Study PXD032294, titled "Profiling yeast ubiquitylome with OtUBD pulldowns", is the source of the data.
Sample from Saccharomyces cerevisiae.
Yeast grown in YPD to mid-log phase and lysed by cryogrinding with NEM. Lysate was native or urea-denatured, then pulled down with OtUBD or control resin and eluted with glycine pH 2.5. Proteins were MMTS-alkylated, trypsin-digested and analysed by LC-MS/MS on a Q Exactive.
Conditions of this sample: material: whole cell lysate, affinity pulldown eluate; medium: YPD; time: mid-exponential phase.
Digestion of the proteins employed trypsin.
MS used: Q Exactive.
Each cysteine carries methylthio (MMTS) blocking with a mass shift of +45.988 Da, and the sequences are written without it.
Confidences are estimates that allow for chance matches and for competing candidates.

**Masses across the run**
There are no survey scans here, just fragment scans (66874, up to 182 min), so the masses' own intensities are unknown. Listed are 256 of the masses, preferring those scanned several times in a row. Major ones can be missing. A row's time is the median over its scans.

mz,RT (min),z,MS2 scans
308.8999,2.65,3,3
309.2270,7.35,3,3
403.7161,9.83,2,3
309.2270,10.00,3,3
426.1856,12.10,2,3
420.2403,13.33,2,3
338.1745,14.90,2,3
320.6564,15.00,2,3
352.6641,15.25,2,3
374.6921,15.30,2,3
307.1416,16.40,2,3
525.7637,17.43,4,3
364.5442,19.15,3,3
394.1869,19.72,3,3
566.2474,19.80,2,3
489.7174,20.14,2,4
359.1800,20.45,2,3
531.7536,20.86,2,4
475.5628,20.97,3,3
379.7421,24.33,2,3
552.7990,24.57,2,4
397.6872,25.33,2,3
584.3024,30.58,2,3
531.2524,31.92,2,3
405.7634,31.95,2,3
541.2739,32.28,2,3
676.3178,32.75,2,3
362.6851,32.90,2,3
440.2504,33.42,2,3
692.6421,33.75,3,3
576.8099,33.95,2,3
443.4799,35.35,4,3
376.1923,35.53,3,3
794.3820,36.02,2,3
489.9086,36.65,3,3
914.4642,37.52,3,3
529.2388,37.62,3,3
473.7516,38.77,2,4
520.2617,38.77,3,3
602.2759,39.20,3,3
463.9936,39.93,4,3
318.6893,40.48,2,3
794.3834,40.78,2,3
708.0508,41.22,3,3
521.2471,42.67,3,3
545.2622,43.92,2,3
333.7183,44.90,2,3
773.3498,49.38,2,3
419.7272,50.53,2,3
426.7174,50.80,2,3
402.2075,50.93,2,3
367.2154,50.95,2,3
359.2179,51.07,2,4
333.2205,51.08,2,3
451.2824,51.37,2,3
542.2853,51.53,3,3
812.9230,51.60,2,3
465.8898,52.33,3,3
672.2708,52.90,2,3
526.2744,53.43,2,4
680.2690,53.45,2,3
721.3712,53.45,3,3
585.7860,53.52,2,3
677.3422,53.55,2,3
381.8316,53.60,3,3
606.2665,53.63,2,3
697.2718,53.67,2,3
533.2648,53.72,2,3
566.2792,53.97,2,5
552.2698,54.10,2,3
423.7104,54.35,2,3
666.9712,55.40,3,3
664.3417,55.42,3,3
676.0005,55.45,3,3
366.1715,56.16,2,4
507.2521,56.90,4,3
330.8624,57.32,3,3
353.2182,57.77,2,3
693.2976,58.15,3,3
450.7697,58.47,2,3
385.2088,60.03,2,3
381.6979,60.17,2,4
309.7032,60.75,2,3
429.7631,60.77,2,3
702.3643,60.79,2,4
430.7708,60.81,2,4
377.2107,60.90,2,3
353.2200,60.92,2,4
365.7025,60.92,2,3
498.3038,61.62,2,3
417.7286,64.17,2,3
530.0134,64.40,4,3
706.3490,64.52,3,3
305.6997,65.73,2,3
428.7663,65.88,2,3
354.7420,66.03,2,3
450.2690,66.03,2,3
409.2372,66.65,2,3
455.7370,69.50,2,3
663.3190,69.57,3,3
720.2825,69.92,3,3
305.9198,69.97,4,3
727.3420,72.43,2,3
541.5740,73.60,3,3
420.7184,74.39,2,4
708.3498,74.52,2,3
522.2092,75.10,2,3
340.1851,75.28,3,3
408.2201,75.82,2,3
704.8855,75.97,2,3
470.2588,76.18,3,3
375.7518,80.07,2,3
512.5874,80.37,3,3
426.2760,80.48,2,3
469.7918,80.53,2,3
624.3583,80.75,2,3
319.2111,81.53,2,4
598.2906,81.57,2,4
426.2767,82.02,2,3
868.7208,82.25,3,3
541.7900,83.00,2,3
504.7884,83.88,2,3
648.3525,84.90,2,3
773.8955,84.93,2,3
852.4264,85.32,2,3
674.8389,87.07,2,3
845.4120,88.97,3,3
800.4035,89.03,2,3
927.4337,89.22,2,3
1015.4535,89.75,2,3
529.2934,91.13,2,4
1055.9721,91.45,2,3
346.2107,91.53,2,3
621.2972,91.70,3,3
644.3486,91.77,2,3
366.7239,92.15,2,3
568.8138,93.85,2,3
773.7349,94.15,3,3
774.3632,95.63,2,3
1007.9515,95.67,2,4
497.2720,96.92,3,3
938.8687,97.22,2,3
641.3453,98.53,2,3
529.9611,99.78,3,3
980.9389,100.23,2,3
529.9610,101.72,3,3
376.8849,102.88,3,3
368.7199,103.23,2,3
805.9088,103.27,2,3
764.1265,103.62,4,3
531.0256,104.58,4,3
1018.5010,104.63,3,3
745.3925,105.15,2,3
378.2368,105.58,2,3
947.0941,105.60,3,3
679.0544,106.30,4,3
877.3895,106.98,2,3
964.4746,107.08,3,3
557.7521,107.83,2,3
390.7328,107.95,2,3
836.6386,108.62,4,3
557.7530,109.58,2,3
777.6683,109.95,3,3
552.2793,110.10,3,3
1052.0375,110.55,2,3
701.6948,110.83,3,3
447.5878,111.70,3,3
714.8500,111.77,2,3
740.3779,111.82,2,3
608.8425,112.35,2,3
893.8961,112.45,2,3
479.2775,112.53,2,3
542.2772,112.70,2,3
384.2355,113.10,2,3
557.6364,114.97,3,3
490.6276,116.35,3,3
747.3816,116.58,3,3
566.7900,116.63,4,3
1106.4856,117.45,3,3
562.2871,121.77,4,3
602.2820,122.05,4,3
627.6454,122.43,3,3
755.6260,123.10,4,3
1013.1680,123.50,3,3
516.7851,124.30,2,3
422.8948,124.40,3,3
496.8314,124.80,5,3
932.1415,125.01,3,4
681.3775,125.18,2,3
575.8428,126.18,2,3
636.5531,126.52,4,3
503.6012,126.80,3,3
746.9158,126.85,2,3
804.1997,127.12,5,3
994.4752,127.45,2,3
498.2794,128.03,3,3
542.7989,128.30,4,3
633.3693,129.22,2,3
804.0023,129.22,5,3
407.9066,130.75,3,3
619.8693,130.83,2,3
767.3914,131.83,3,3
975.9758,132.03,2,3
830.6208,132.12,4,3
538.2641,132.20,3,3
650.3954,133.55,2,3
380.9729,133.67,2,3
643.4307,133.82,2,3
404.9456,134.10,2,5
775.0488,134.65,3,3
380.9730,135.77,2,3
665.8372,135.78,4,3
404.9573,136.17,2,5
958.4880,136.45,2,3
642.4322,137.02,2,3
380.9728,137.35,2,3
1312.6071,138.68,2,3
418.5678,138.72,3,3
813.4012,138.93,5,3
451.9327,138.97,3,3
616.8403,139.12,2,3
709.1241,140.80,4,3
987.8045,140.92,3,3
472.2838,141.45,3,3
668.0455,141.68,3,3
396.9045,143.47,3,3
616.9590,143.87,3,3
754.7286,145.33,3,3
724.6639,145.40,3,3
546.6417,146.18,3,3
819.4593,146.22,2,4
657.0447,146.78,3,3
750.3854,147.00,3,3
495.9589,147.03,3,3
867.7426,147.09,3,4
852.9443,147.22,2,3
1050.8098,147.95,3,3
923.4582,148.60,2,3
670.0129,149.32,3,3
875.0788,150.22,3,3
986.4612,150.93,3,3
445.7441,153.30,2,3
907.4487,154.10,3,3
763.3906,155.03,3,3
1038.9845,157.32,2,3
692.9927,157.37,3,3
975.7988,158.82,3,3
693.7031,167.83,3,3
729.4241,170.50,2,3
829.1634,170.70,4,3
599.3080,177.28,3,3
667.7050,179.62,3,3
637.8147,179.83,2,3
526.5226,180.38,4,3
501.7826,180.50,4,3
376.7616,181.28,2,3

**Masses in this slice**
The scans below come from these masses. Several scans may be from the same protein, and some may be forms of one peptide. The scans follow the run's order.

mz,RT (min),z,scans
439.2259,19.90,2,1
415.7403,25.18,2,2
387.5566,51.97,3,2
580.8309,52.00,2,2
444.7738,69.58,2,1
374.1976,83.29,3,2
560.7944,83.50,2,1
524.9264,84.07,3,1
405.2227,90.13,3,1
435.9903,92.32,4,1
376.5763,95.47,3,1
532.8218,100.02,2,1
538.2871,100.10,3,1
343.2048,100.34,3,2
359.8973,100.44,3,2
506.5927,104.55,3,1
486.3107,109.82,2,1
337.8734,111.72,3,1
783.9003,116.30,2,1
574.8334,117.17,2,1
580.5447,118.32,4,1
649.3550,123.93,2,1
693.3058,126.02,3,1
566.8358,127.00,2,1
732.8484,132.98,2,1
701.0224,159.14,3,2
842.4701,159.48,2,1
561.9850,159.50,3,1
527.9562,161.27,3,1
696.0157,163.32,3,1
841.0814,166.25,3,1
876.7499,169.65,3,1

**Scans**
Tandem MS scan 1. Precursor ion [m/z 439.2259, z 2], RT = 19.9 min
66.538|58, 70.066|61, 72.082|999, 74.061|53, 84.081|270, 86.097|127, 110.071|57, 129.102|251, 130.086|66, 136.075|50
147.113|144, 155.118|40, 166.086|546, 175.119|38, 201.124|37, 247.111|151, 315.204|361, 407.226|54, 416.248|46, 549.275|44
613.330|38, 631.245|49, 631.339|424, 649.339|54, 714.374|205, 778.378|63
Top hit: VM[+15.9949]TNTPAK (0.99)
Protein: Pyrroline-5-carboxylate reductase (PRO3, P32263)
Ions assigned: 147.11 -> y1 | 315.20 -> y3 | 416.25 -> y4 | 631.34 -> y6 | 778.38 -> y7 | 247.11 -> b2 | 129.10 -> y1-H2O | 130.09 -> y1-NH3 | 201.12 -> y2-NH3 | 613.33 -> y6-H2O | 714.37 -> y7-CH4SO | 407.23 -> precursor-CH4SO(2+) | 70.07 -> Imm-P | 72.08 -> Imm-V | 74.06 -> Imm-T | 84.08 -> Imm-K-NH3

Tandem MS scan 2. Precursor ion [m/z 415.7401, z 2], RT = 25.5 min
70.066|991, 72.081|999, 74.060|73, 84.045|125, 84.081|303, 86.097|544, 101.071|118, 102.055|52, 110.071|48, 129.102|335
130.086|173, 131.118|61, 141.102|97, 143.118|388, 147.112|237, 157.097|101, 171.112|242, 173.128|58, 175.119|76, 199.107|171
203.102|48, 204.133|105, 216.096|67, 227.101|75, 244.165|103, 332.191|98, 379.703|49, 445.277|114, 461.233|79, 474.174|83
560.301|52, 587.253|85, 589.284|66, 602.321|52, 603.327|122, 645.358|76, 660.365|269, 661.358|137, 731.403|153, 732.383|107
Top hit: VASQLGQK (0.99)
Protein: Pyrroline-5-carboxylate reductase (PRO3, P32263)
Ions assigned: 147.11 -> y1 | 332.19 -> y3 | 445.28 -> y4 | 660.37 -> y6 | 731.40 -> y7 | 171.11 -> b2 | 129.10 -> y1-H2O | 130.09 -> y1-NH3 | 143.12 -> a2 | 216.10 -> int SQ | 72.08 -> Imm-V | 84.05 -> Imm-Q-NH3 | 84.08 -> Imm-K-NH3 | 86.10 -> Imm-L/I | 101.07 -> Imm-Q

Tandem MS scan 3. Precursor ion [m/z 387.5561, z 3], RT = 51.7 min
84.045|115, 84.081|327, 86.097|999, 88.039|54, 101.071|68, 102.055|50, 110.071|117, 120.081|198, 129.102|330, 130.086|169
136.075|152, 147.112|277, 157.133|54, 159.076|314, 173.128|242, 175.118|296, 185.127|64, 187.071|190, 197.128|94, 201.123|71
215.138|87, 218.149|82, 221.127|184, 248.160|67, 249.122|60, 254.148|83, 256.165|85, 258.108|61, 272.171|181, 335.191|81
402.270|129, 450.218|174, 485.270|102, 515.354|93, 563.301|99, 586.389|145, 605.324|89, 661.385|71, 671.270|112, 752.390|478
Top hit: IKQDLLDSTK (0.99)
Protein: Cullin-3 (CUL3, P53202)
Ions assigned: 147.11 -> y1 | 248.16 -> y2 | 335.19 -> y3 | 450.22 -> y4 | 563.30 -> y5 | 485.27 -> b4 | 129.10 -> y1-H2O | 130.09 -> y1-NH3 | 84.05 -> Imm-Q-NH3 | 84.08 -> Imm-K-NH3 | 86.10 -> Imm-L/I | 88.04 -> Imm-D | 101.07 -> Imm-Q

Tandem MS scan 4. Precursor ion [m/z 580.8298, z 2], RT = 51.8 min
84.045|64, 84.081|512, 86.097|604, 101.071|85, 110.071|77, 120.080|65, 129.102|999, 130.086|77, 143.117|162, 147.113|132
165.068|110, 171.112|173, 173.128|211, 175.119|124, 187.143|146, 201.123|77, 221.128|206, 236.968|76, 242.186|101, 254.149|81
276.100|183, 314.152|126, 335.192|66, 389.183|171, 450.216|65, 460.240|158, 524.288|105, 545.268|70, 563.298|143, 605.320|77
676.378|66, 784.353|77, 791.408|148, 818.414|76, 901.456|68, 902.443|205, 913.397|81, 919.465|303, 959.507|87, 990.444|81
Same neutral mass as scan 3, in a different charge state and at about the same time. The peaks in common include that scan's y1, y3, y4 and y5.
Top hit: IKQDLLDSTK (0.99)
Protein: Cullin-3 (CUL3, P53202)
Ions assigned: 147.11 -> y1 | 335.19 -> y3 | 450.22 -> y4 | 563.30 -> y5 | 676.38 -> y6 | 791.41 -> y7 | 919.47 -> y8 | 460.24 -> y8(2+) | 524.29 -> y9(2+) | 242.19 -> b2 | 129.10 -> y1-H2O | 130.09 -> y1-NH3 | 901.46 -> y8-H2O | 902.44 -> y8-NH3 | 84.05 -> Imm-Q-NH3 | 84.08 -> Imm-K-NH3 | 86.10 -> Imm-L/I | 101.07 -> Imm-Q

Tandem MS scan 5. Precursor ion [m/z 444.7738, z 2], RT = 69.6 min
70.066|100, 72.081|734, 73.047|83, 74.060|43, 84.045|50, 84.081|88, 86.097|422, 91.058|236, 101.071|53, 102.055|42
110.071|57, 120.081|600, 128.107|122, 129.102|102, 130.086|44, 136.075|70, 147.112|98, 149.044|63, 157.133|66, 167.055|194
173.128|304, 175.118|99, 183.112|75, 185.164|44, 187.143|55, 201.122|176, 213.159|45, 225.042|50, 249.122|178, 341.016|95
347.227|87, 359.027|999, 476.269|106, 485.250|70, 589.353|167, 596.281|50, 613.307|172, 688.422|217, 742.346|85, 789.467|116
Top hit: VTVIESIK (0.99)
Protein: Cullin-3 (CUL3, P53202)
Ions assigned: 147.11 -> y1 | 347.23 -> y3 | 476.27 -> y4 | 589.35 -> y5 | 688.42 -> y6 | 789.47 -> y7 | 201.12 -> b2 | 129.10 -> y1-H2O | 130.09 -> y1-NH3 | 183.11 -> b2-H2O | 173.13 -> a2 | 72.08 -> Imm-V | 74.06 -> Imm-T | 84.05 -> Imm-E-H2O | 84.08 -> Imm-K-NH3 | 86.10 -> Imm-L/I | 102.06 -> Imm-E

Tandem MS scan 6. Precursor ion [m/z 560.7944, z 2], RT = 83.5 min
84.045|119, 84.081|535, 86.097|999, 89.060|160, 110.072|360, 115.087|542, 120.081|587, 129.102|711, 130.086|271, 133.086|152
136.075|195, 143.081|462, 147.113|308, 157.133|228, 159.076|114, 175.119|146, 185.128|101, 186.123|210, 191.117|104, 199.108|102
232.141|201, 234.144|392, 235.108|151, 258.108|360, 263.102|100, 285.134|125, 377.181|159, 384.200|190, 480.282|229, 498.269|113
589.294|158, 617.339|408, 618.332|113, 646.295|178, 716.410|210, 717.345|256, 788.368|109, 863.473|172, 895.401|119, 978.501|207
Top hit: AADFVHFVSK (0.99)
Protein: Mitofusin FZO1 (FZO1, P38297)
Ions assigned: 147.11 -> y1 | 234.14 -> y2 | 480.28 -> y4 | 617.34 -> y5 | 716.41 -> y6 | 863.47 -> y7 | 978.50 -> y8 | 143.08 -> b2 | 258.11 -> b3 | 788.37 -> b7 | 129.10 -> y1-H2O | 130.09 -> y1-NH3 | 115.09 -> a2 | 235.11 -> int DF-CO | 263.10 -> int DF | 285.13 -> int HF | 384.20 -> int FVH | 84.08 -> Imm-K-NH3 | 110.07 -> Imm-H | 120.08 -> Imm-F

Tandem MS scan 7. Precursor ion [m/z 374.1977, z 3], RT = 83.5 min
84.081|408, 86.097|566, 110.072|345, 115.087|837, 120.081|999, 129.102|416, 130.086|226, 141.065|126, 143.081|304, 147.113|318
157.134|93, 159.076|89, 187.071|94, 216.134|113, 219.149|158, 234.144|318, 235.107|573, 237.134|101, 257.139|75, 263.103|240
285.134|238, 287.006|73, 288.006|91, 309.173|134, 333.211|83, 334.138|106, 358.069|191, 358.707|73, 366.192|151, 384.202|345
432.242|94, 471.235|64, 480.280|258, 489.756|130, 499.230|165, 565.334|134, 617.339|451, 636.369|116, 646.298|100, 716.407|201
The same neutral mass as scan 6, at another charge and at about the same time. Recurring here: that scan's b2, y1, y2, y4, y5 and y6.
Top hit: AADFVHFVSK (0.99)
Protein: Mitofusin FZO1 (FZO1, P38297)
Ions assigned: 147.11 -> y1 | 234.14 -> y2 | 333.21 -> y3 | 480.28 -> y4 | 617.34 -> y5 | 309.17 -> y5(2+) | 716.41 -> y6 | 358.71 -> y6(2+) | 432.24 -> y7(2+) | 489.76 -> y8(2+) | 143.08 -> b2 | 129.10 -> y1-H2O | 130.09 -> y1-NH3 | 216.13 -> y2-H2O | 115.09 -> a2 | 159.08 -> int AD-CO | 187.07 -> int AD | 235.11 -> int DF-CO | 237.13 -> int VH | 257.14 -> int HF-CO | 263.10 -> int DF | 285.13 -> int HF | 334.14 -> int ADF | 384.20 -> int FVH | 471.24 -> int HFVS | 499.23 -> int DFVH | 84.08 -> Imm-K-NH3 | 110.07 -> Imm-H | 120.08 -> Imm-F

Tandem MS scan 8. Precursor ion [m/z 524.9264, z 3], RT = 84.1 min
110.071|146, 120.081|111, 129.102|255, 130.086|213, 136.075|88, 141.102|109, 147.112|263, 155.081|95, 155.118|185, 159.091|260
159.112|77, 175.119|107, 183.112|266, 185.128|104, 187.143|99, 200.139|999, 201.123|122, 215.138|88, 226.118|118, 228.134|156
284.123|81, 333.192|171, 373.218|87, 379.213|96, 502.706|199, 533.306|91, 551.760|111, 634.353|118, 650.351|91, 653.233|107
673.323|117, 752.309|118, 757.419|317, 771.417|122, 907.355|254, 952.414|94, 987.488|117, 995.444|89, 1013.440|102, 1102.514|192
Top hit: NLGSVDSEHTSLWK (0.99)
Protein: Cullin-3 (CUL3, P53202)
Ions assigned: 147.11 -> y1 | 333.19 -> y2 | 533.31 -> y4 | 634.35 -> y5 | 771.42 -> y6 | 987.49 -> y8 | 1102.51 -> y9 | 551.76 -> y9(2+) | 228.13 -> b2 | 129.10 -> y1-H2O | 130.09 -> y1-NH3 | 200.14 -> a2 | 183.11 -> int SL-H2O | 201.12 -> int SL | 110.07 -> Imm-H | 159.09 -> Imm-W

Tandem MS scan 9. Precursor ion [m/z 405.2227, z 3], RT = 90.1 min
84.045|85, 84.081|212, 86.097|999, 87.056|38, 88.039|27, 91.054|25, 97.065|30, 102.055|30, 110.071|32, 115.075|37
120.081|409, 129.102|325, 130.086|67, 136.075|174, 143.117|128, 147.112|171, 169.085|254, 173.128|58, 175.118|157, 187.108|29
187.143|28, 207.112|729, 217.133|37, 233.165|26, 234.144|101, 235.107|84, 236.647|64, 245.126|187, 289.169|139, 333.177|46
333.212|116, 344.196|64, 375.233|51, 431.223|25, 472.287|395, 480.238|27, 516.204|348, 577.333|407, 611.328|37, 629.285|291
Top hit: REDDLLPSLR (0.99)
Protein: Mitofusin FZO1 (FZO1, P38297)
Ions assigned: 175.12 -> y1 | 375.23 -> y3 | 472.29 -> y4 | 236.65 -> y4(2+) | 516.20 -> b4 | 629.29 -> b5 | 84.05 -> Imm-E-H2O | 86.10 -> Imm-L/I | 88.04 -> Imm-D | 102.06 -> Imm-E

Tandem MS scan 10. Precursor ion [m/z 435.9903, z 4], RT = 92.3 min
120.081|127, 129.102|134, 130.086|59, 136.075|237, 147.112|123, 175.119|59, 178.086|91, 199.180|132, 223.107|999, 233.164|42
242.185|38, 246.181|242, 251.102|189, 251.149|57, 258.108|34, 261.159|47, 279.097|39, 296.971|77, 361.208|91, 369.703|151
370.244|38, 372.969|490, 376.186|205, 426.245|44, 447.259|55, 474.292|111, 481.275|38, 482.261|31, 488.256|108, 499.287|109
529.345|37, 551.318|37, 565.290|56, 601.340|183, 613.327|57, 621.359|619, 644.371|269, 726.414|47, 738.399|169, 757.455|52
Top hit: KLQELDYIHLNAQR (0.99)
Protein: Mitofusin FZO1 (FZO1, P38297)
Ions assigned: 175.12 -> y1 | 488.26 -> y4 | 601.34 -> y5 | 738.40 -> y6 | 369.70 -> y6(2+) | 426.25 -> y7(2+) | 565.29 -> y9(2+) | 242.19 -> b2 | 370.24 -> b3 | 499.29 -> b4 | 481.28 -> b4-H2O | 482.26 -> b4-NH3 | 136.08 -> Imm-Y

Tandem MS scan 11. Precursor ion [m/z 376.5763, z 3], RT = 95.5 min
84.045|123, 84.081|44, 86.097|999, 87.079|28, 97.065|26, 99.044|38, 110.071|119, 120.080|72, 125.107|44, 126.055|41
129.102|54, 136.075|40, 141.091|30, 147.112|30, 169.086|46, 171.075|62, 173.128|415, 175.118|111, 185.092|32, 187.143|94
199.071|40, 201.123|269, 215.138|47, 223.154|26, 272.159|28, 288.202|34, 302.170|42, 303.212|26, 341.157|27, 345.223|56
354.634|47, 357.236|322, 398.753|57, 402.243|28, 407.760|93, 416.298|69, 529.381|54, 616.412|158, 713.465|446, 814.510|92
Top hit: LSLTPSILKR (0.99)
Protein: Cullin-3 (CUL3, P53202)
Ions assigned: 175.12 -> y1 | 303.21 -> y2 | 416.30 -> y3 | 529.38 -> y4 | 616.41 -> y5 | 713.47 -> y6 | 357.24 -> y6(2+) | 814.51 -> y7 | 407.76 -> y7(2+) | 201.12 -> b2 | 398.75 -> y7-H2O(2+) | 173.13 -> a2 | 185.09 -> int PS | 187.14 -> int LT-CO | 215.14 -> int LT | 302.17 -> int SLT | 84.08 -> Imm-K-NH3 | 86.10 -> Imm-L/I

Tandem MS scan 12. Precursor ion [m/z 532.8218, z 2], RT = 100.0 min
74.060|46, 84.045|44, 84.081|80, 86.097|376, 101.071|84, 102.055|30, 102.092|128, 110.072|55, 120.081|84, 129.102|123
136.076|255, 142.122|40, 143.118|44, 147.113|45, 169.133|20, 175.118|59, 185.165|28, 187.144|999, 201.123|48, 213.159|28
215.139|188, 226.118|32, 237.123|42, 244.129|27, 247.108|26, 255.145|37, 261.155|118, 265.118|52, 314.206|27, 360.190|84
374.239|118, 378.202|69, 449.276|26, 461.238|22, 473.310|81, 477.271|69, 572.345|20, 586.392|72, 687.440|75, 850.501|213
Top hit: TIYTIVLNK (0.99)
Protein: Cullin-3 (CUL3, P53202)
Ions assigned: 147.11 -> y1 | 261.16 -> y2 | 374.24 -> y3 | 473.31 -> y4 | 586.39 -> y5 | 687.44 -> y6 | 850.50 -> y7 | 215.14 -> b2 | 378.20 -> b3 | 129.10 -> y1-H2O | 244.13 -> y2-NH3 | 360.19 -> b3-H2O | 461.24 -> b4-H2O | 74.06 -> a1 | 187.14 -> a2 | 185.17 -> int IV-CO | 213.16 -> int IV | 237.12 -> int YT-CO | 247.11 -> int YT-H2O | 265.12 -> int YT | 314.21 -> int TIV | 477.27 -> int YTIV | 84.08 -> Imm-K-NH3 | 86.10 -> Imm-L/I | 136.08 -> Imm-Y

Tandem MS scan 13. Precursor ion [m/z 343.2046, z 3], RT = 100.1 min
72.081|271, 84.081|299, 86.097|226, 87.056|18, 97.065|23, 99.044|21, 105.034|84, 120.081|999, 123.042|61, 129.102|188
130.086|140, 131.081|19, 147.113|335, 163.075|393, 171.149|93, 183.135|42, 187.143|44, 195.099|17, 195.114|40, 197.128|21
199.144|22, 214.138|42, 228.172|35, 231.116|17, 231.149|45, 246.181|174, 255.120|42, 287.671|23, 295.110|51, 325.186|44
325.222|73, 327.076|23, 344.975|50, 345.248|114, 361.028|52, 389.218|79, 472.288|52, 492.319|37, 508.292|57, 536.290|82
Top hit: KLM[+15.9949]FFVVK (0.99)
Protein: Mitofusin FZO1 (FZO1, P38297)
Ions assigned: 147.11 -> y1 | 246.18 -> y2 | 345.25 -> y3 | 492.32 -> y4 | 389.22 -> b3 | 195.11 -> b3(2+) | 536.29 -> b4 | 129.10 -> y1-H2O | 130.09 -> y1-NH3 | 228.17 -> y2-H2O | 325.22 -> b3-CH4SO | 472.29 -> b4-CH4SO | 508.29 -> a4 | 171.15 -> int VV-CO | 199.14 -> int VV | 295.11 -> int M[+15.9949]F | 72.08 -> Imm-V | 84.08 -> Imm-K-NH3 | 86.10 -> Imm-L/I | 120.08 -> Imm-F

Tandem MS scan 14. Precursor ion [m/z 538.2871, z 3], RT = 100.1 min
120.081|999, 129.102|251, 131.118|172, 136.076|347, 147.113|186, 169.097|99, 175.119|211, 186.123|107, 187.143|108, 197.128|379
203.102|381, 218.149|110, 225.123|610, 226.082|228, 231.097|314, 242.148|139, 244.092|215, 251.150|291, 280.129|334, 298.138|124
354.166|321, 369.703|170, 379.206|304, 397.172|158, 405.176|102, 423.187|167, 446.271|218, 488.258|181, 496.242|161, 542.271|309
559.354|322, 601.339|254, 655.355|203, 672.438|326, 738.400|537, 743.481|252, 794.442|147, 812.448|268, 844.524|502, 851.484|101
Compared with scan 10, this peptide measures about 128.09 Da lighter. The peaks in common include scan 10's y1, y4, y5, y6 and y6(2+). Shifted by that mass: that scan's b3 to 242.15 (b2 here).
Top hit: LQELDYIHLNAQR (0.99)
Protein: Mitofusin FZO1 (FZO1, P38297)
Ions assigned: 175.12 -> y1 | 488.26 -> y4 | 601.34 -> y5 | 738.40 -> y6 | 369.70 -> y6(2+) | 851.48 -> y7 | 242.15 -> b2 | 225.12 -> b2-NH3 | 354.17 -> b3-NH3 | 136.08 -> Imm-Y

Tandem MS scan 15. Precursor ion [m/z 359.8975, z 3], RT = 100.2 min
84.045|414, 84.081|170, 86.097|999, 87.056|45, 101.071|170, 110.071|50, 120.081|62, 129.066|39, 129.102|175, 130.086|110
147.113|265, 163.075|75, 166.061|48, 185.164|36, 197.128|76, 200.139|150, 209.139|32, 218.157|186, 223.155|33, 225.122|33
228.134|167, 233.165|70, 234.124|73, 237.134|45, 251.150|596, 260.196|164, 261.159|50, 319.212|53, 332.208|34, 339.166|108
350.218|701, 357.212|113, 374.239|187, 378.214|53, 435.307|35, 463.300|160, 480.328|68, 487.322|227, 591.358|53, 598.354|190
Top hit: LHVLQLNIK (0.99)
Protein: Mitofusin FZO1 (FZO1, P38297)
Ions assigned: 147.11 -> y1 | 260.20 -> y2 | 374.24 -> y3 | 487.32 -> y4 | 251.15 -> b2 | 350.22 -> b3 | 463.30 -> b4 | 591.36 -> b5 | 129.10 -> y1-H2O | 130.09 -> y1-NH3 | 357.21 -> y3-NH3 | 598.35 -> y5-NH3 | 332.21 -> b3-H2O | 223.16 -> a2 | 435.31 -> a4 | 200.14 -> int LN-CO | 209.14 -> int HV-CO | 228.13 -> int LN | 237.13 -> int HV | 84.05 -> Imm-Q-NH3 | 84.08 -> Imm-K-NH3 | 86.10 -> Imm-L/I | 87.06 -> Imm-N | 101.07 -> Imm-Q | 110.07 -> Imm-H

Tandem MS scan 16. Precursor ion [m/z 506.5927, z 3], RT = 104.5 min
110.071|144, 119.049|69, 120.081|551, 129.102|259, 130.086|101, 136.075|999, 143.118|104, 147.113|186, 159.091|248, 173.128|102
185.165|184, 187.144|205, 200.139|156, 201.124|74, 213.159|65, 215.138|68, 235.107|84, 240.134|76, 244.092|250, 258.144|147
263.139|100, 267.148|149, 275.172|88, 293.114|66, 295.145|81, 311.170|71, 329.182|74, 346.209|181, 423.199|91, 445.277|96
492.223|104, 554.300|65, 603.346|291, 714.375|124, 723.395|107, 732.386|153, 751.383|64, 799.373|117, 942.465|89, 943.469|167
Top hit: FFQSLYEGTVAQK (0.99)
Protein: Mitofusin FZO1 (FZO1, P38297)
Ions assigned: 147.11 -> y1 | 275.17 -> y2 | 346.21 -> y3 | 445.28 -> y4 | 603.35 -> y6 | 732.39 -> y7 | 295.15 -> b2 | 423.20 -> b3 | 129.10 -> y1-H2O | 130.09 -> y1-NH3 | 258.14 -> y2-NH3 | 329.18 -> y3-NH3 | 714.38 -> y7-H2O | 492.22 -> b4-H2O | 267.15 -> a2 | 173.13 -> int SL-CO | 201.12 -> int SL | 293.11 -> int YE | 120.08 -> Imm-F | 136.08 -> Imm-Y

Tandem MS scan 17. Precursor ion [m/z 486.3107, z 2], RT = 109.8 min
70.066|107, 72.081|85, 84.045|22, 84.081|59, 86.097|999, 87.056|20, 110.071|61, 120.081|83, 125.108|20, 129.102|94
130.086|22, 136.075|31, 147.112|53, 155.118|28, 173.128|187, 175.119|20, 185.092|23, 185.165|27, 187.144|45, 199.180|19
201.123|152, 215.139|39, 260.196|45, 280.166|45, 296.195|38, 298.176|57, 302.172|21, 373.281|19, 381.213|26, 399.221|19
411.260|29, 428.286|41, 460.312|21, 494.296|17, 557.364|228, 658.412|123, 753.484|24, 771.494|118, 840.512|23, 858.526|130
Against scan 11, the neutral mass is about 156.10 Da lighter. Shared peaks include scan 11's b2. Shifted by that mass: scan 11's y2 to 147.11 (y1 here), y3 to 260.20 (y2 here), y4 to 373.28 (y3 here), y5 to 460.31 (y4 here), y6 to 557.36 (y5 here).
Top hit: LSLTPSILK (0.99)
Protein: Cullin-3 (CUL3, P53202)
Ions assigned: 147.11 -> y1 | 260.20 -> y2 | 373.28 -> y3 | 460.31 -> y4 | 557.36 -> y5 | 658.41 -> y6 | 771.49 -> y7 | 858.53 -> y8 | 201.12 -> b2 | 129.10 -> y1-H2O | 130.09 -> y1-NH3 | 753.48 -> y7-H2O | 840.51 -> y8-H2O | 296.20 -> b3-H2O | 494.30 -> b5-H2O | 173.13 -> a2 | 185.09 -> int PS | 187.14 -> int LT-CO | 215.14 -> int LT | 280.17 -> int PSI-H2O | 298.18 -> int PSI | 302.17 -> int SLT | 399.22 -> int SLTP | 411.26 -> int PSIL | 70.07 -> Imm-P | 84.08 -> Imm-K-NH3 | 86.10 -> Imm-L/I

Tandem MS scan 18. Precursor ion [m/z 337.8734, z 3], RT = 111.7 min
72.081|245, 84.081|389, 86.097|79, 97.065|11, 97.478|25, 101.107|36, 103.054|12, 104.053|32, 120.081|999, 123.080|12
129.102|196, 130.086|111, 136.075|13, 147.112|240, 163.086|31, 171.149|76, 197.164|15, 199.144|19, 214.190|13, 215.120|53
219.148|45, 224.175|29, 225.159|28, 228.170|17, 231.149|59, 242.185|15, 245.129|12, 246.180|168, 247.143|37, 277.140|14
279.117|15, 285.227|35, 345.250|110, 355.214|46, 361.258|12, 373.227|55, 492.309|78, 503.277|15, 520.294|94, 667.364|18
Relative to scan 13, this peptide measures about 15.99 Da lighter. Recurring here: scan 13's y1, y2, y3 and y4. Shifted by that mass: that scan's b3 to 373.23, b4 to 520.29.
Top hit: KLMFFVVK (0.99)
Protein: Mitofusin FZO1 (FZO1, P38297)
Ions assigned: 147.11 -> y1 | 246.18 -> y2 | 345.25 -> y3 | 492.31 -> y4 | 242.19 -> b2 | 373.23 -> b3 | 520.29 -> b4 | 667.36 -> b5 | 129.10 -> y1-H2O | 130.09 -> y1-NH3 | 228.17 -> y2-H2O | 224.18 -> b2-H2O | 225.16 -> b2-NH3 | 355.21 -> b3-H2O | 101.11 -> a1 | 214.19 -> a2 | 171.15 -> int VV-CO | 199.14 -> int VV | 219.15 -> int FV-CO | 245.13 -> int LM | 247.14 -> int FV | 279.12 -> int MF | 72.08 -> Imm-V | 84.08 -> Imm-K-NH3 | 86.10 -> Imm-L/I | 104.05 -> Imm-M | 120.08 -> Imm-F

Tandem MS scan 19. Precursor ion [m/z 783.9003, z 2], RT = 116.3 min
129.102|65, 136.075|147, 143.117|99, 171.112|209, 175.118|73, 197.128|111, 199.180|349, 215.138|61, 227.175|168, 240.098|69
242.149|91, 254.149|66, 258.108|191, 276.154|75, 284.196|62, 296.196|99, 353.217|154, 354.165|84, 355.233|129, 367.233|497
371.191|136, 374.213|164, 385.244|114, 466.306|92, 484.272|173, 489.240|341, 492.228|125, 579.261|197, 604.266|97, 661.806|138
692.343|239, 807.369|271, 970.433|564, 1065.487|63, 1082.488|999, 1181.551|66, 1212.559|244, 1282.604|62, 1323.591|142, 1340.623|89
Top hit: LLQEIYDLSSEEK (0.99)
Protein: Cullin-3 (CUL3, P53202)
Ions assigned: 276.15 -> y2 | 492.23 -> y4 | 579.26 -> y5 | 692.34 -> y6 | 807.37 -> y7 | 970.43 -> y8 | 1212.56 -> y10 | 1340.62 -> y11 | 227.18 -> b2 | 355.23 -> b3 | 484.27 -> b4 | 129.10 -> y1-H2O | 1323.59 -> y11-NH3 | 661.81 -> y11-H2O(2+) | 199.18 -> a2 | 240.10 -> int QE-H2O | 242.15 -> int LQ | 258.11 -> int QE | 371.19 -> int LQE | 136.08 -> Imm-Y

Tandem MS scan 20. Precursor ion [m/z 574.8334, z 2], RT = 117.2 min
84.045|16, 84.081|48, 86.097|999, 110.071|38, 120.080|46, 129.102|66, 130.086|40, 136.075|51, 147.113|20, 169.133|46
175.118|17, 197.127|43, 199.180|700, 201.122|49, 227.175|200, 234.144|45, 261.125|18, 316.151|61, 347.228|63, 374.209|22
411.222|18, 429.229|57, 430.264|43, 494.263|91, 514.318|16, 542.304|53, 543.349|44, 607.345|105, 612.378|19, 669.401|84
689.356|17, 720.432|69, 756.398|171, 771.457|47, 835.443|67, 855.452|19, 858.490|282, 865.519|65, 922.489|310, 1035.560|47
Top hit: LLSDIIM[+15.9949]ISK (0.99)
Protein: Mitofusin FZO1 (FZO1, P38297)
Ions assigned: 147.11 -> y1 | 234.14 -> y2 | 347.23 -> y3 | 494.26 -> y4 | 607.35 -> y5 | 720.43 -> y6 | 922.49 -> y8 | 1035.56 -> y9 | 227.18 -> b2 | 429.23 -> b4 | 129.10 -> y1-H2O | 130.09 -> y1-NH3 | 430.26 -> y4-CH4SO | 543.35 -> y5-CH4SO | 771.46 -> y7-CH4SO | 858.49 -> y8-CH4SO | 411.22 -> b4-H2O | 199.18 -> a2 | 201.12 -> int LS | 261.13 -> int IM[+15.9949] | 316.15 -> int LSD | 374.21 -> int IIM[+15.9949] | 84.08 -> Imm-K-NH3 | 86.10 -> Imm-L/I

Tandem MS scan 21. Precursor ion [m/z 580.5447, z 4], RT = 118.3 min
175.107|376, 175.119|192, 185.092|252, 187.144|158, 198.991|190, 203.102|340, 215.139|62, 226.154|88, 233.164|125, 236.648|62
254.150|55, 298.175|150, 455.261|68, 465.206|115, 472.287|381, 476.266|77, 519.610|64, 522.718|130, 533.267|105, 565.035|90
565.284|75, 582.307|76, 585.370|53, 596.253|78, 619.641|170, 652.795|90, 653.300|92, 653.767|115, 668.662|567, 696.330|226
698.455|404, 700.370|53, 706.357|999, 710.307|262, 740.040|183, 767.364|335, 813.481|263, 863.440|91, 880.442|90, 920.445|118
Relative to scan 9, this peptide measures about 1105.50 Da heavier. Recurring here: that scan's y1, y4 and y4(2+).
Top hit: TTLFDGEEGRREDDLLPSLR (0.99)
Protein: Mitofusin FZO1 (FZO1, P38297)
Ions assigned: 175.12 -> y1 | 472.29 -> y4 | 236.65 -> y4(2+) | 585.37 -> y5 | 698.46 -> y6 | 813.48 -> y7 | 476.27 -> y12(3+) | 619.64 -> y16(3+) | 668.66 -> y17(3+) | 706.36 -> y18(3+) | 740.04 -> y19(3+) | 203.10 -> b2 | 696.33 -> b12(2+) | 455.26 -> y4-NH3 | 920.45 -> y16-NH3(2+) | 185.09 -> b2-H2O | 298.18 -> b3-H2O | 175.11 -> a2 | 187.14 -> int TL-CO | 215.14 -> int TL

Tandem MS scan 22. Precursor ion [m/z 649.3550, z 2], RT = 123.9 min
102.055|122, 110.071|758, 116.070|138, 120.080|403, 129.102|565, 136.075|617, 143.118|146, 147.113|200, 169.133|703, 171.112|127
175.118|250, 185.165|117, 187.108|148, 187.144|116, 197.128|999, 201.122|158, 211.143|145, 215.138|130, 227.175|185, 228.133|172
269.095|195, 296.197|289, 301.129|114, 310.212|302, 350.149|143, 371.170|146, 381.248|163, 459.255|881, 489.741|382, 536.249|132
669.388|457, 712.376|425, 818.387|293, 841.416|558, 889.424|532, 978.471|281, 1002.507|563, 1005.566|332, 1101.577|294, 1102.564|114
Top hit: VPVIACPLPSQK (0.99)
Protein: Cullin-3 (CUL3, P53202)
Ions assigned: 147.11 -> y1 | 459.26 -> y4 | 669.39 -> y6 | 818.39 -> y7 | 889.42 -> y8 | 1002.51 -> y9 | 1101.58 -> y10 | 197.13 -> b2 | 296.20 -> b3 | 129.10 -> y1-H2O | 169.13 -> a2 | 211.14 -> int PL | 310.21 -> int PVI | 381.25 -> int PVIA

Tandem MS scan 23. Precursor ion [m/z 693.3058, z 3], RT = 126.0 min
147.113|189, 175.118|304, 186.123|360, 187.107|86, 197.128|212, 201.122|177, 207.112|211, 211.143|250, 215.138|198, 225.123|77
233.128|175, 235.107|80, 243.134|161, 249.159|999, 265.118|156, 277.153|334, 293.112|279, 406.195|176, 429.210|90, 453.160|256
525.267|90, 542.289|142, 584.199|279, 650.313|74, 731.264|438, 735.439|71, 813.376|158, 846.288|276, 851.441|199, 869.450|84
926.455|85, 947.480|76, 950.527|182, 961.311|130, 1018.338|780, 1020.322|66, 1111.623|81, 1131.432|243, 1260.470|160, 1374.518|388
Top hit: IYEIGKNELGDDFMCER (0.99)
Protein: Mitofusin FZO1 (FZO1, P38297)
Ions assigned: 175.12 -> y1 | 453.16 -> y3 | 584.20 -> y4 | 731.26 -> y5 | 846.29 -> y6 | 961.31 -> y7 | 1018.34 -> y8 | 1131.43 -> y9 | 1260.47 -> y10 | 1374.52 -> y11 | 277.15 -> b2 | 406.20 -> b3 | 947.48 -> b8 | 813.38 -> b14(2+) | 249.16 -> a2 | 186.12 -> int GK | 215.14 -> int EI-CO | 225.12 -> int EI-H2O | 243.13 -> int EI | 265.12 -> int YE-CO | 293.11 -> int YE | 429.21 -> int GKNE

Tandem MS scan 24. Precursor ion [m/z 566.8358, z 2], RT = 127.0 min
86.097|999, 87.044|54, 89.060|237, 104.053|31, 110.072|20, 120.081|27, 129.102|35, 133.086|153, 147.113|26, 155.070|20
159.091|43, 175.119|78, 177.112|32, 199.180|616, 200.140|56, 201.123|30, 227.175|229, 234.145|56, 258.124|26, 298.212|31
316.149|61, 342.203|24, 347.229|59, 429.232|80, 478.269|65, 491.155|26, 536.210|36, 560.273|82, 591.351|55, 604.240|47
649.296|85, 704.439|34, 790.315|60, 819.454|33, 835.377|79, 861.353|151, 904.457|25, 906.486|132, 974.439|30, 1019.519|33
Relative to scan 20, the neutral mass is about 16.00 Da lighter. Shared peaks include that scan's b2, b4, y1, y2 and y3. Shifted by that mass: scan 20's y4 to 478.27, y5 to 591.35, y6 to 704.44, y8 to 906.49.
Top hit: LLSDIIMISK (0.99)
Protein: Mitofusin FZO1 (FZO1, P38297)
Ions assigned: 147.11 -> y1 | 234.15 -> y2 | 347.23 -> y3 | 478.27 -> y4 | 591.35 -> y5 | 704.44 -> y6 | 819.45 -> y7 | 906.49 -> y8 | 227.18 -> b2 | 429.23 -> b4 | 129.10 -> y1-H2O | 199.18 -> a2 | 201.12 -> int LS | 316.15 -> int LSD | 342.20 -> int DII | 86.10 -> Imm-L/I | 104.05 -> Imm-M

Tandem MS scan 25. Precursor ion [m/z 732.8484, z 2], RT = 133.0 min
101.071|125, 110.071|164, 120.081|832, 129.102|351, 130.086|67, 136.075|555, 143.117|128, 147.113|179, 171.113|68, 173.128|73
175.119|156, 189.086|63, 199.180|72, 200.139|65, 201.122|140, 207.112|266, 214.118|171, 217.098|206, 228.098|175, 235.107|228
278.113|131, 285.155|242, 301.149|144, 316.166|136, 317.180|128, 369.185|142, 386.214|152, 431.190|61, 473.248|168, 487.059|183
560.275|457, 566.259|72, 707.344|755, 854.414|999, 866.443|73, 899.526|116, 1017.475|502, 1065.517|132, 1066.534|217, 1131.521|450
Top hit: FSVNYFFSSPNR (0.99)
Protein: Cullin-3 (CUL3, P53202)
Ions assigned: 175.12 -> y1 | 386.21 -> y3 | 473.25 -> y4 | 560.28 -> y5 | 707.34 -> y6 | 854.41 -> y7 | 1017.48 -> y8 | 1131.52 -> y9 | 566.26 -> y9(2+) | 235.11 -> b2 | 369.19 -> y3-NH3 | 217.10 -> b2-H2O | 316.17 -> b3-H2O | 431.19 -> b4-NH3 | 207.11 -> a2 | 214.12 -> int VN | 278.11 -> int NY | 301.15 -> int SVN | 120.08 -> Imm-F | 136.08 -> Imm-Y

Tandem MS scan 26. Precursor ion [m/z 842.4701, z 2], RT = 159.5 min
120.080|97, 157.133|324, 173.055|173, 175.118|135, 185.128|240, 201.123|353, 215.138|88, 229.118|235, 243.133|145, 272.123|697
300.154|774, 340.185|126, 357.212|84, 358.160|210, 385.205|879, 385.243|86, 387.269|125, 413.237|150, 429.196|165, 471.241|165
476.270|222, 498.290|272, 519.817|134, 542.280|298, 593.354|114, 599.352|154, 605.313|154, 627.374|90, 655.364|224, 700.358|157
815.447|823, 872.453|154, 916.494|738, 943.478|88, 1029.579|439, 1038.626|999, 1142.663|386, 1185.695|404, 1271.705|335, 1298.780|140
Top hit: AIDIELLTPIESLEK (0.90)
Protein: Cullin-3 (CUL3, P53202)
Ions assigned: 476.27 -> y4 | 605.31 -> y5 | 815.45 -> y7 | 916.49 -> y8 | 1029.58 -> y9 | 1142.66 -> y10 | 1271.71 -> y11 | 185.13 -> b2 | 300.15 -> b3 | 413.24 -> b4 | 542.28 -> b5 | 655.36 -> b6 | 157.13 -> a2 | 385.24 -> a4 | 201.12 -> int SL | 215.14 -> int LT | 229.12 -> int ID | 243.13 -> int IE | 340.19 -> int PIE | 358.16 -> int DIE | 471.24 -> int IDIE

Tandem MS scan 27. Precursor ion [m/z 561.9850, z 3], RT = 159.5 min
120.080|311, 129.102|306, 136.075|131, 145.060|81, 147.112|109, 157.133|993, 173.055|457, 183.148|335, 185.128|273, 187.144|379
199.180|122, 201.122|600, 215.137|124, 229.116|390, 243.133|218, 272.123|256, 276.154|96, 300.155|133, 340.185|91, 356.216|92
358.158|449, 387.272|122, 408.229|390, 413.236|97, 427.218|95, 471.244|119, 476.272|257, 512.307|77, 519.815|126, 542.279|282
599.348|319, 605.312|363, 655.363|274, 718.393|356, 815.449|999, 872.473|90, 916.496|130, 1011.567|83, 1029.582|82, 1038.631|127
The same neutral mass as scan 26, at another charge and at about the same time. Shared peaks include scan 26's b4, b5, b6, y4, y5, y7, y8 and y9.
Top hit: AIDIELLTPIESLEK (0.99)
Protein: Cullin-3 (CUL3, P53202)
Ions assigned: 147.11 -> y1 | 276.15 -> y2 | 476.27 -> y4 | 605.31 -> y5 | 718.39 -> y6 | 815.45 -> y7 | 408.23 -> y7(2+) | 916.50 -> y8 | 1029.58 -> y9 | 185.13 -> b2 | 300.16 -> b3 | 413.24 -> b4 | 542.28 -> b5 | 655.36 -> b6 | 129.10 -> y1-H2O | 1011.57 -> y9-H2O | 157.13 -> a2 | 187.14 -> int LT-CO | 201.12 -> int SL | 215.14 -> int LT | 229.12 -> int ID | 243.13 -> int IE | 340.19 -> int PIE | 356.22 -> int IEL | 358.16 -> int DIE | 427.22 -> int PIES | 471.24 -> int IDIE

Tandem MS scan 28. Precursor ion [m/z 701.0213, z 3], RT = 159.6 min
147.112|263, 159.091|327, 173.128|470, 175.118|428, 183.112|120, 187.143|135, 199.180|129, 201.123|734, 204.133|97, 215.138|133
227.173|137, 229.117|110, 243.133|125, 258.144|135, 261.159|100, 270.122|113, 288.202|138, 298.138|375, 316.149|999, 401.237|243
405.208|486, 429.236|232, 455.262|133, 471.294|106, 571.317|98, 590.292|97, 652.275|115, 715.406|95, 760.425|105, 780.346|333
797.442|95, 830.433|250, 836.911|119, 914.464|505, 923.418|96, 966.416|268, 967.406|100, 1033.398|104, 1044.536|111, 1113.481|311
Top hit: LSDIIEDLTHEAM[+15.9949]VISNGK (0.90)
Protein: Cullin-3 (CUL3, P53202)
Ions assigned: 147.11 -> y1 | 204.13 -> y2 | 405.21 -> y4 | 836.91 -> y15(2+) | 201.12 -> b2 | 316.15 -> b3 | 429.24 -> b4 | 183.11 -> b2-H2O | 298.14 -> b3-H2O | 173.13 -> a2 | 401.24 -> a4 | 187.14 -> int LT-CO | 199.18 -> int II-CO | 215.14 -> int LT | 227.17 -> int II | 229.12 -> int DI | 243.13 -> int IE

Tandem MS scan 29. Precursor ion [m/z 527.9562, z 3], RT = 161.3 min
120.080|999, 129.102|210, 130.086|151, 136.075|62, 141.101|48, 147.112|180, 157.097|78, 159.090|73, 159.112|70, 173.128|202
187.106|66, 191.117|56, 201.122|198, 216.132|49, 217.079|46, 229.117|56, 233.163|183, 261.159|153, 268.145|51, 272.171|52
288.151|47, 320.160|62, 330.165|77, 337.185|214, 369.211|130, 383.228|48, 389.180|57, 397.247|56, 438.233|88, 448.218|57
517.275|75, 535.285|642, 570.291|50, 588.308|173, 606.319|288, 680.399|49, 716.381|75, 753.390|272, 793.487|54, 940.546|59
Top hit: VSLSITDLFAPTW[+3.9949]K (0.90)
Protein: Mitofusin FZO1 (FZO1, P38297)
Ions assigned: 147.11 -> y1 | 337.19 -> y2 | 438.23 -> y3 | 535.29 -> y4 | 268.15 -> y4(2+) | 606.32 -> y5 | 753.39 -> y6 | 187.11 -> b2 | 716.38 -> b7 | 129.10 -> y1-H2O | 130.09 -> y1-NH3 | 320.16 -> y2-NH3 | 517.28 -> y4-H2O | 588.31 -> y5-H2O | 369.21 -> b4-H2O | 159.11 -> a2 | 173.13 -> int SL-CO | 201.12 -> int SL | 217.08 -> int TD | 229.12 -> int DL | 233.16 -> int LF-CO | 261.16 -> int LF | 288.15 -> int SLS | 330.17 -> int ITD | 389.18 -> int PTW[+3.9949] | 120.08 -> Imm-F | 159.09 -> Imm-W

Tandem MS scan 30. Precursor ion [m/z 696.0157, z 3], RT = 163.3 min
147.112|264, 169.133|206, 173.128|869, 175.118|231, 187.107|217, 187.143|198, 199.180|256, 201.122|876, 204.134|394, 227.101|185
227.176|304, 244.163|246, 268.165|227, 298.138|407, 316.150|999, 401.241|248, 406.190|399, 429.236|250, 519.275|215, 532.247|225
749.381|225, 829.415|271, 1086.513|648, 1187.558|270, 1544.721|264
Against scan 28, this peptide measures about 15.02 Da lighter. Recurring here: that scan's b2, b3, b4, y1 and y2. Moved by the same mass, divided by the ion's charge: scan 28's y15(2+) to 829.42.
Top hit: LSDIIEDLTHEAMVISN[+0.9840]GK (0.99)
Protein: Cullin-3 (CUL3, P53202)
Ions assigned: 147.11 -> y1 | 204.13 -> y2 | 406.19 -> y4 | 519.28 -> y5 | 749.38 -> y7 | 1086.51 -> y10 | 1187.56 -> y11 | 1544.72 -> y14 | 829.42 -> y15(2+) | 201.12 -> b2 | 316.15 -> b3 | 429.24 -> b4 | 187.11 -> y2-NH3 | 298.14 -> b3-H2O | 173.13 -> a2 | 401.24 -> a4 | 199.18 -> int II-CO | 227.18 -> int II

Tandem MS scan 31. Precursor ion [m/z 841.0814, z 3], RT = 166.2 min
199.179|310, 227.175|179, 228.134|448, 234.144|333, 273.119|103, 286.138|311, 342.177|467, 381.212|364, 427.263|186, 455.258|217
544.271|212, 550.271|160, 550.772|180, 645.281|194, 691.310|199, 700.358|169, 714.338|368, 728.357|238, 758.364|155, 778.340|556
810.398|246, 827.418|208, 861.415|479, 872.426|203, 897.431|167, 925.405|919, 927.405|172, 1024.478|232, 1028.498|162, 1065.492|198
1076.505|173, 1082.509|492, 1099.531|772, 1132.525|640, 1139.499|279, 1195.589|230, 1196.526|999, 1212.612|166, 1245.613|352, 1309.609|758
Top hit: LNNLTGDVSNAILGDVFSM[+15.9949]YFSK (0.99)
Protein: Cullin-3 (CUL3, P53202)
Ions assigned: 234.14 -> y2 | 381.21 -> y3 | 544.27 -> y4 | 691.31 -> y5 | 778.34 -> y6 | 925.41 -> y7 | 1024.48 -> y8 | 1139.50 -> y9 | 1196.53 -> y10 | 1309.61 -> y11 | 897.43 -> y16(2+) | 228.13 -> b2 | 342.18 -> b3 | 455.26 -> b4 | 728.36 -> b7 | 827.42 -> b8 | 1028.50 -> b10 | 1099.53 -> b11 | 1212.61 -> b12 | 714.34 -> y6-CH4SO | 861.42 -> y7-CH4SO | 1132.53 -> y10-CH4SO | 1245.61 -> y11-CH4SO | 810.40 -> b8-NH3 | 1082.51 -> b11-NH3 | 1195.59 -> b12-NH3 | 427.26 -> a4 | 700.36 -> a7 | 199.18 -> int IL-CO | 227.18 -> int IL | 273.12 -> int SNA | 286.14 -> int LGD

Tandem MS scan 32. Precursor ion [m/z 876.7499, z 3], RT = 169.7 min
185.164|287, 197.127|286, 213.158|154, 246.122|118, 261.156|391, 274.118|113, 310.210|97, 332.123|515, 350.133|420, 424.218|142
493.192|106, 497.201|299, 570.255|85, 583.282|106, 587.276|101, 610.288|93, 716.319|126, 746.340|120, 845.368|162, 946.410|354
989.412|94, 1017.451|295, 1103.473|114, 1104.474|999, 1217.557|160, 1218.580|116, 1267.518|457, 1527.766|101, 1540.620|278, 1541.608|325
Top hit: DSFFLTDFEPVLISATEEYYNK (0.99)
Protein: Cullin-3 (CUL3, P53202)
Ions assigned: 261.16 -> y2 | 424.22 -> y3 | 587.28 -> y4 | 716.32 -> y5 | 845.37 -> y6 | 946.41 -> y7 | 1017.45 -> y8 | 1104.47 -> y9 | 1217.56 -> y10 | 350.13 -> b3 | 497.20 -> b4 | 610.29 -> b5 | 570.26 -> y4-NH3 | 332.12 -> b3-H2O | 185.16 -> int VL-CO | 197.13 -> int PV | 213.16 -> int VL | 310.21 -> int PVL | 493.19 -> int TDFE

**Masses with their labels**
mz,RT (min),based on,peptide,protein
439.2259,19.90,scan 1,VM[+15.9949]TNTPAK,PRO3
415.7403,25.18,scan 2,VASQLGQK,PRO3
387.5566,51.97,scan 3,IKQDLLDSTK,CUL3
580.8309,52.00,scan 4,IKQDLLDSTK,CUL3
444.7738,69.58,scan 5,VTVIESIK,CUL3
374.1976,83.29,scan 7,AADFVHFVSK,FZO1
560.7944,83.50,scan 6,AADFVHFVSK,FZO1
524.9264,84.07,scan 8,NLGSVDSEHTSLWK,CUL3
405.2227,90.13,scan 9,REDDLLPSLR,FZO1
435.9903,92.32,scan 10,KLQELDYIHLNAQR,FZO1
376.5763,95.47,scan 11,LSLTPSILKR,CUL3
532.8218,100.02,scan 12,TIYTIVLNK,CUL3
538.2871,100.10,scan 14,LQELDYIHLNAQR,FZO1
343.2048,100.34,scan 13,KLM[+15.9949]FFVVK,FZO1
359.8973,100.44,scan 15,LHVLQLNIK,FZO1
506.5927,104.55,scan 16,FFQSLYEGTVAQK,FZO1
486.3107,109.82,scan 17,LSLTPSILK,CUL3
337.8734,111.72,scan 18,KLMFFVVK,FZO1
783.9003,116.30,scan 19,LLQEIYDLSSEEK,CUL3
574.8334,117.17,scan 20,LLSDIIM[+15.9949]ISK,FZO1
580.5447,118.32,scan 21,TTLFDGEEGRREDDLLPSLR,FZO1
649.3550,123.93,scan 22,VPVIACPLPSQK,CUL3
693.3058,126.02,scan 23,IYEIGKNELGDDFMCER,FZO1
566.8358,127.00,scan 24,LLSDIIMISK,FZO1
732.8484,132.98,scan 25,FSVNYFFSSPNR,CUL3
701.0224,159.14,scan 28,LSDIIEDLTHEAM[+15.9949]VISNGK,CUL3
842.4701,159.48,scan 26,AIDIELLTPIESLEK,CUL3
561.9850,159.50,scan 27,AIDIELLTPIESLEK,CUL3
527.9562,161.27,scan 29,VSLSITDLFAPTW[+3.9949]K,FZO1
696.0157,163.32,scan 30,LSDIIEDLTHEAMVISN[+0.9840]GK,CUL3
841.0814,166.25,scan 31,LNNLTGDVSNAILGDVFSM[+15.9949]YFSK,CUL3
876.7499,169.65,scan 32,DSFFLTDFEPVLISATEEYYNK,CUL3

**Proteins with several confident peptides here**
- Scans 1 and 2: 2 peptides of Pyrroline-5-carboxylate reductase (PRO3, P32263). These scans cover residues 133-140 and 277-284 of its 286 residues.
- Scans 3, 4, 5, 8, 11, 12, 17, 19, 22, 25, 26, 27, 28, 30, 31 and 32: 13 peptides of Cullin-3 (CUL3, P53202). These scans cover residues 52-60, 165-178, 192-228, 265-296, 299-306, 357-379, 409-418, 632-643, 647-658 and 710-719 of its 744 residues.
- Scans 6, 7, 9, 10, 13, 14, 15, 16, 18, 20, 21, 23, 24 and 29: 11 peptides of Mitofusin FZO1 (FZO1, P38297). These scans cover residues 55-74, 133-141, 363-370, 400-409, 475-484, 598-614, 635-648, 772-785 and 832-844 of its 855 residues.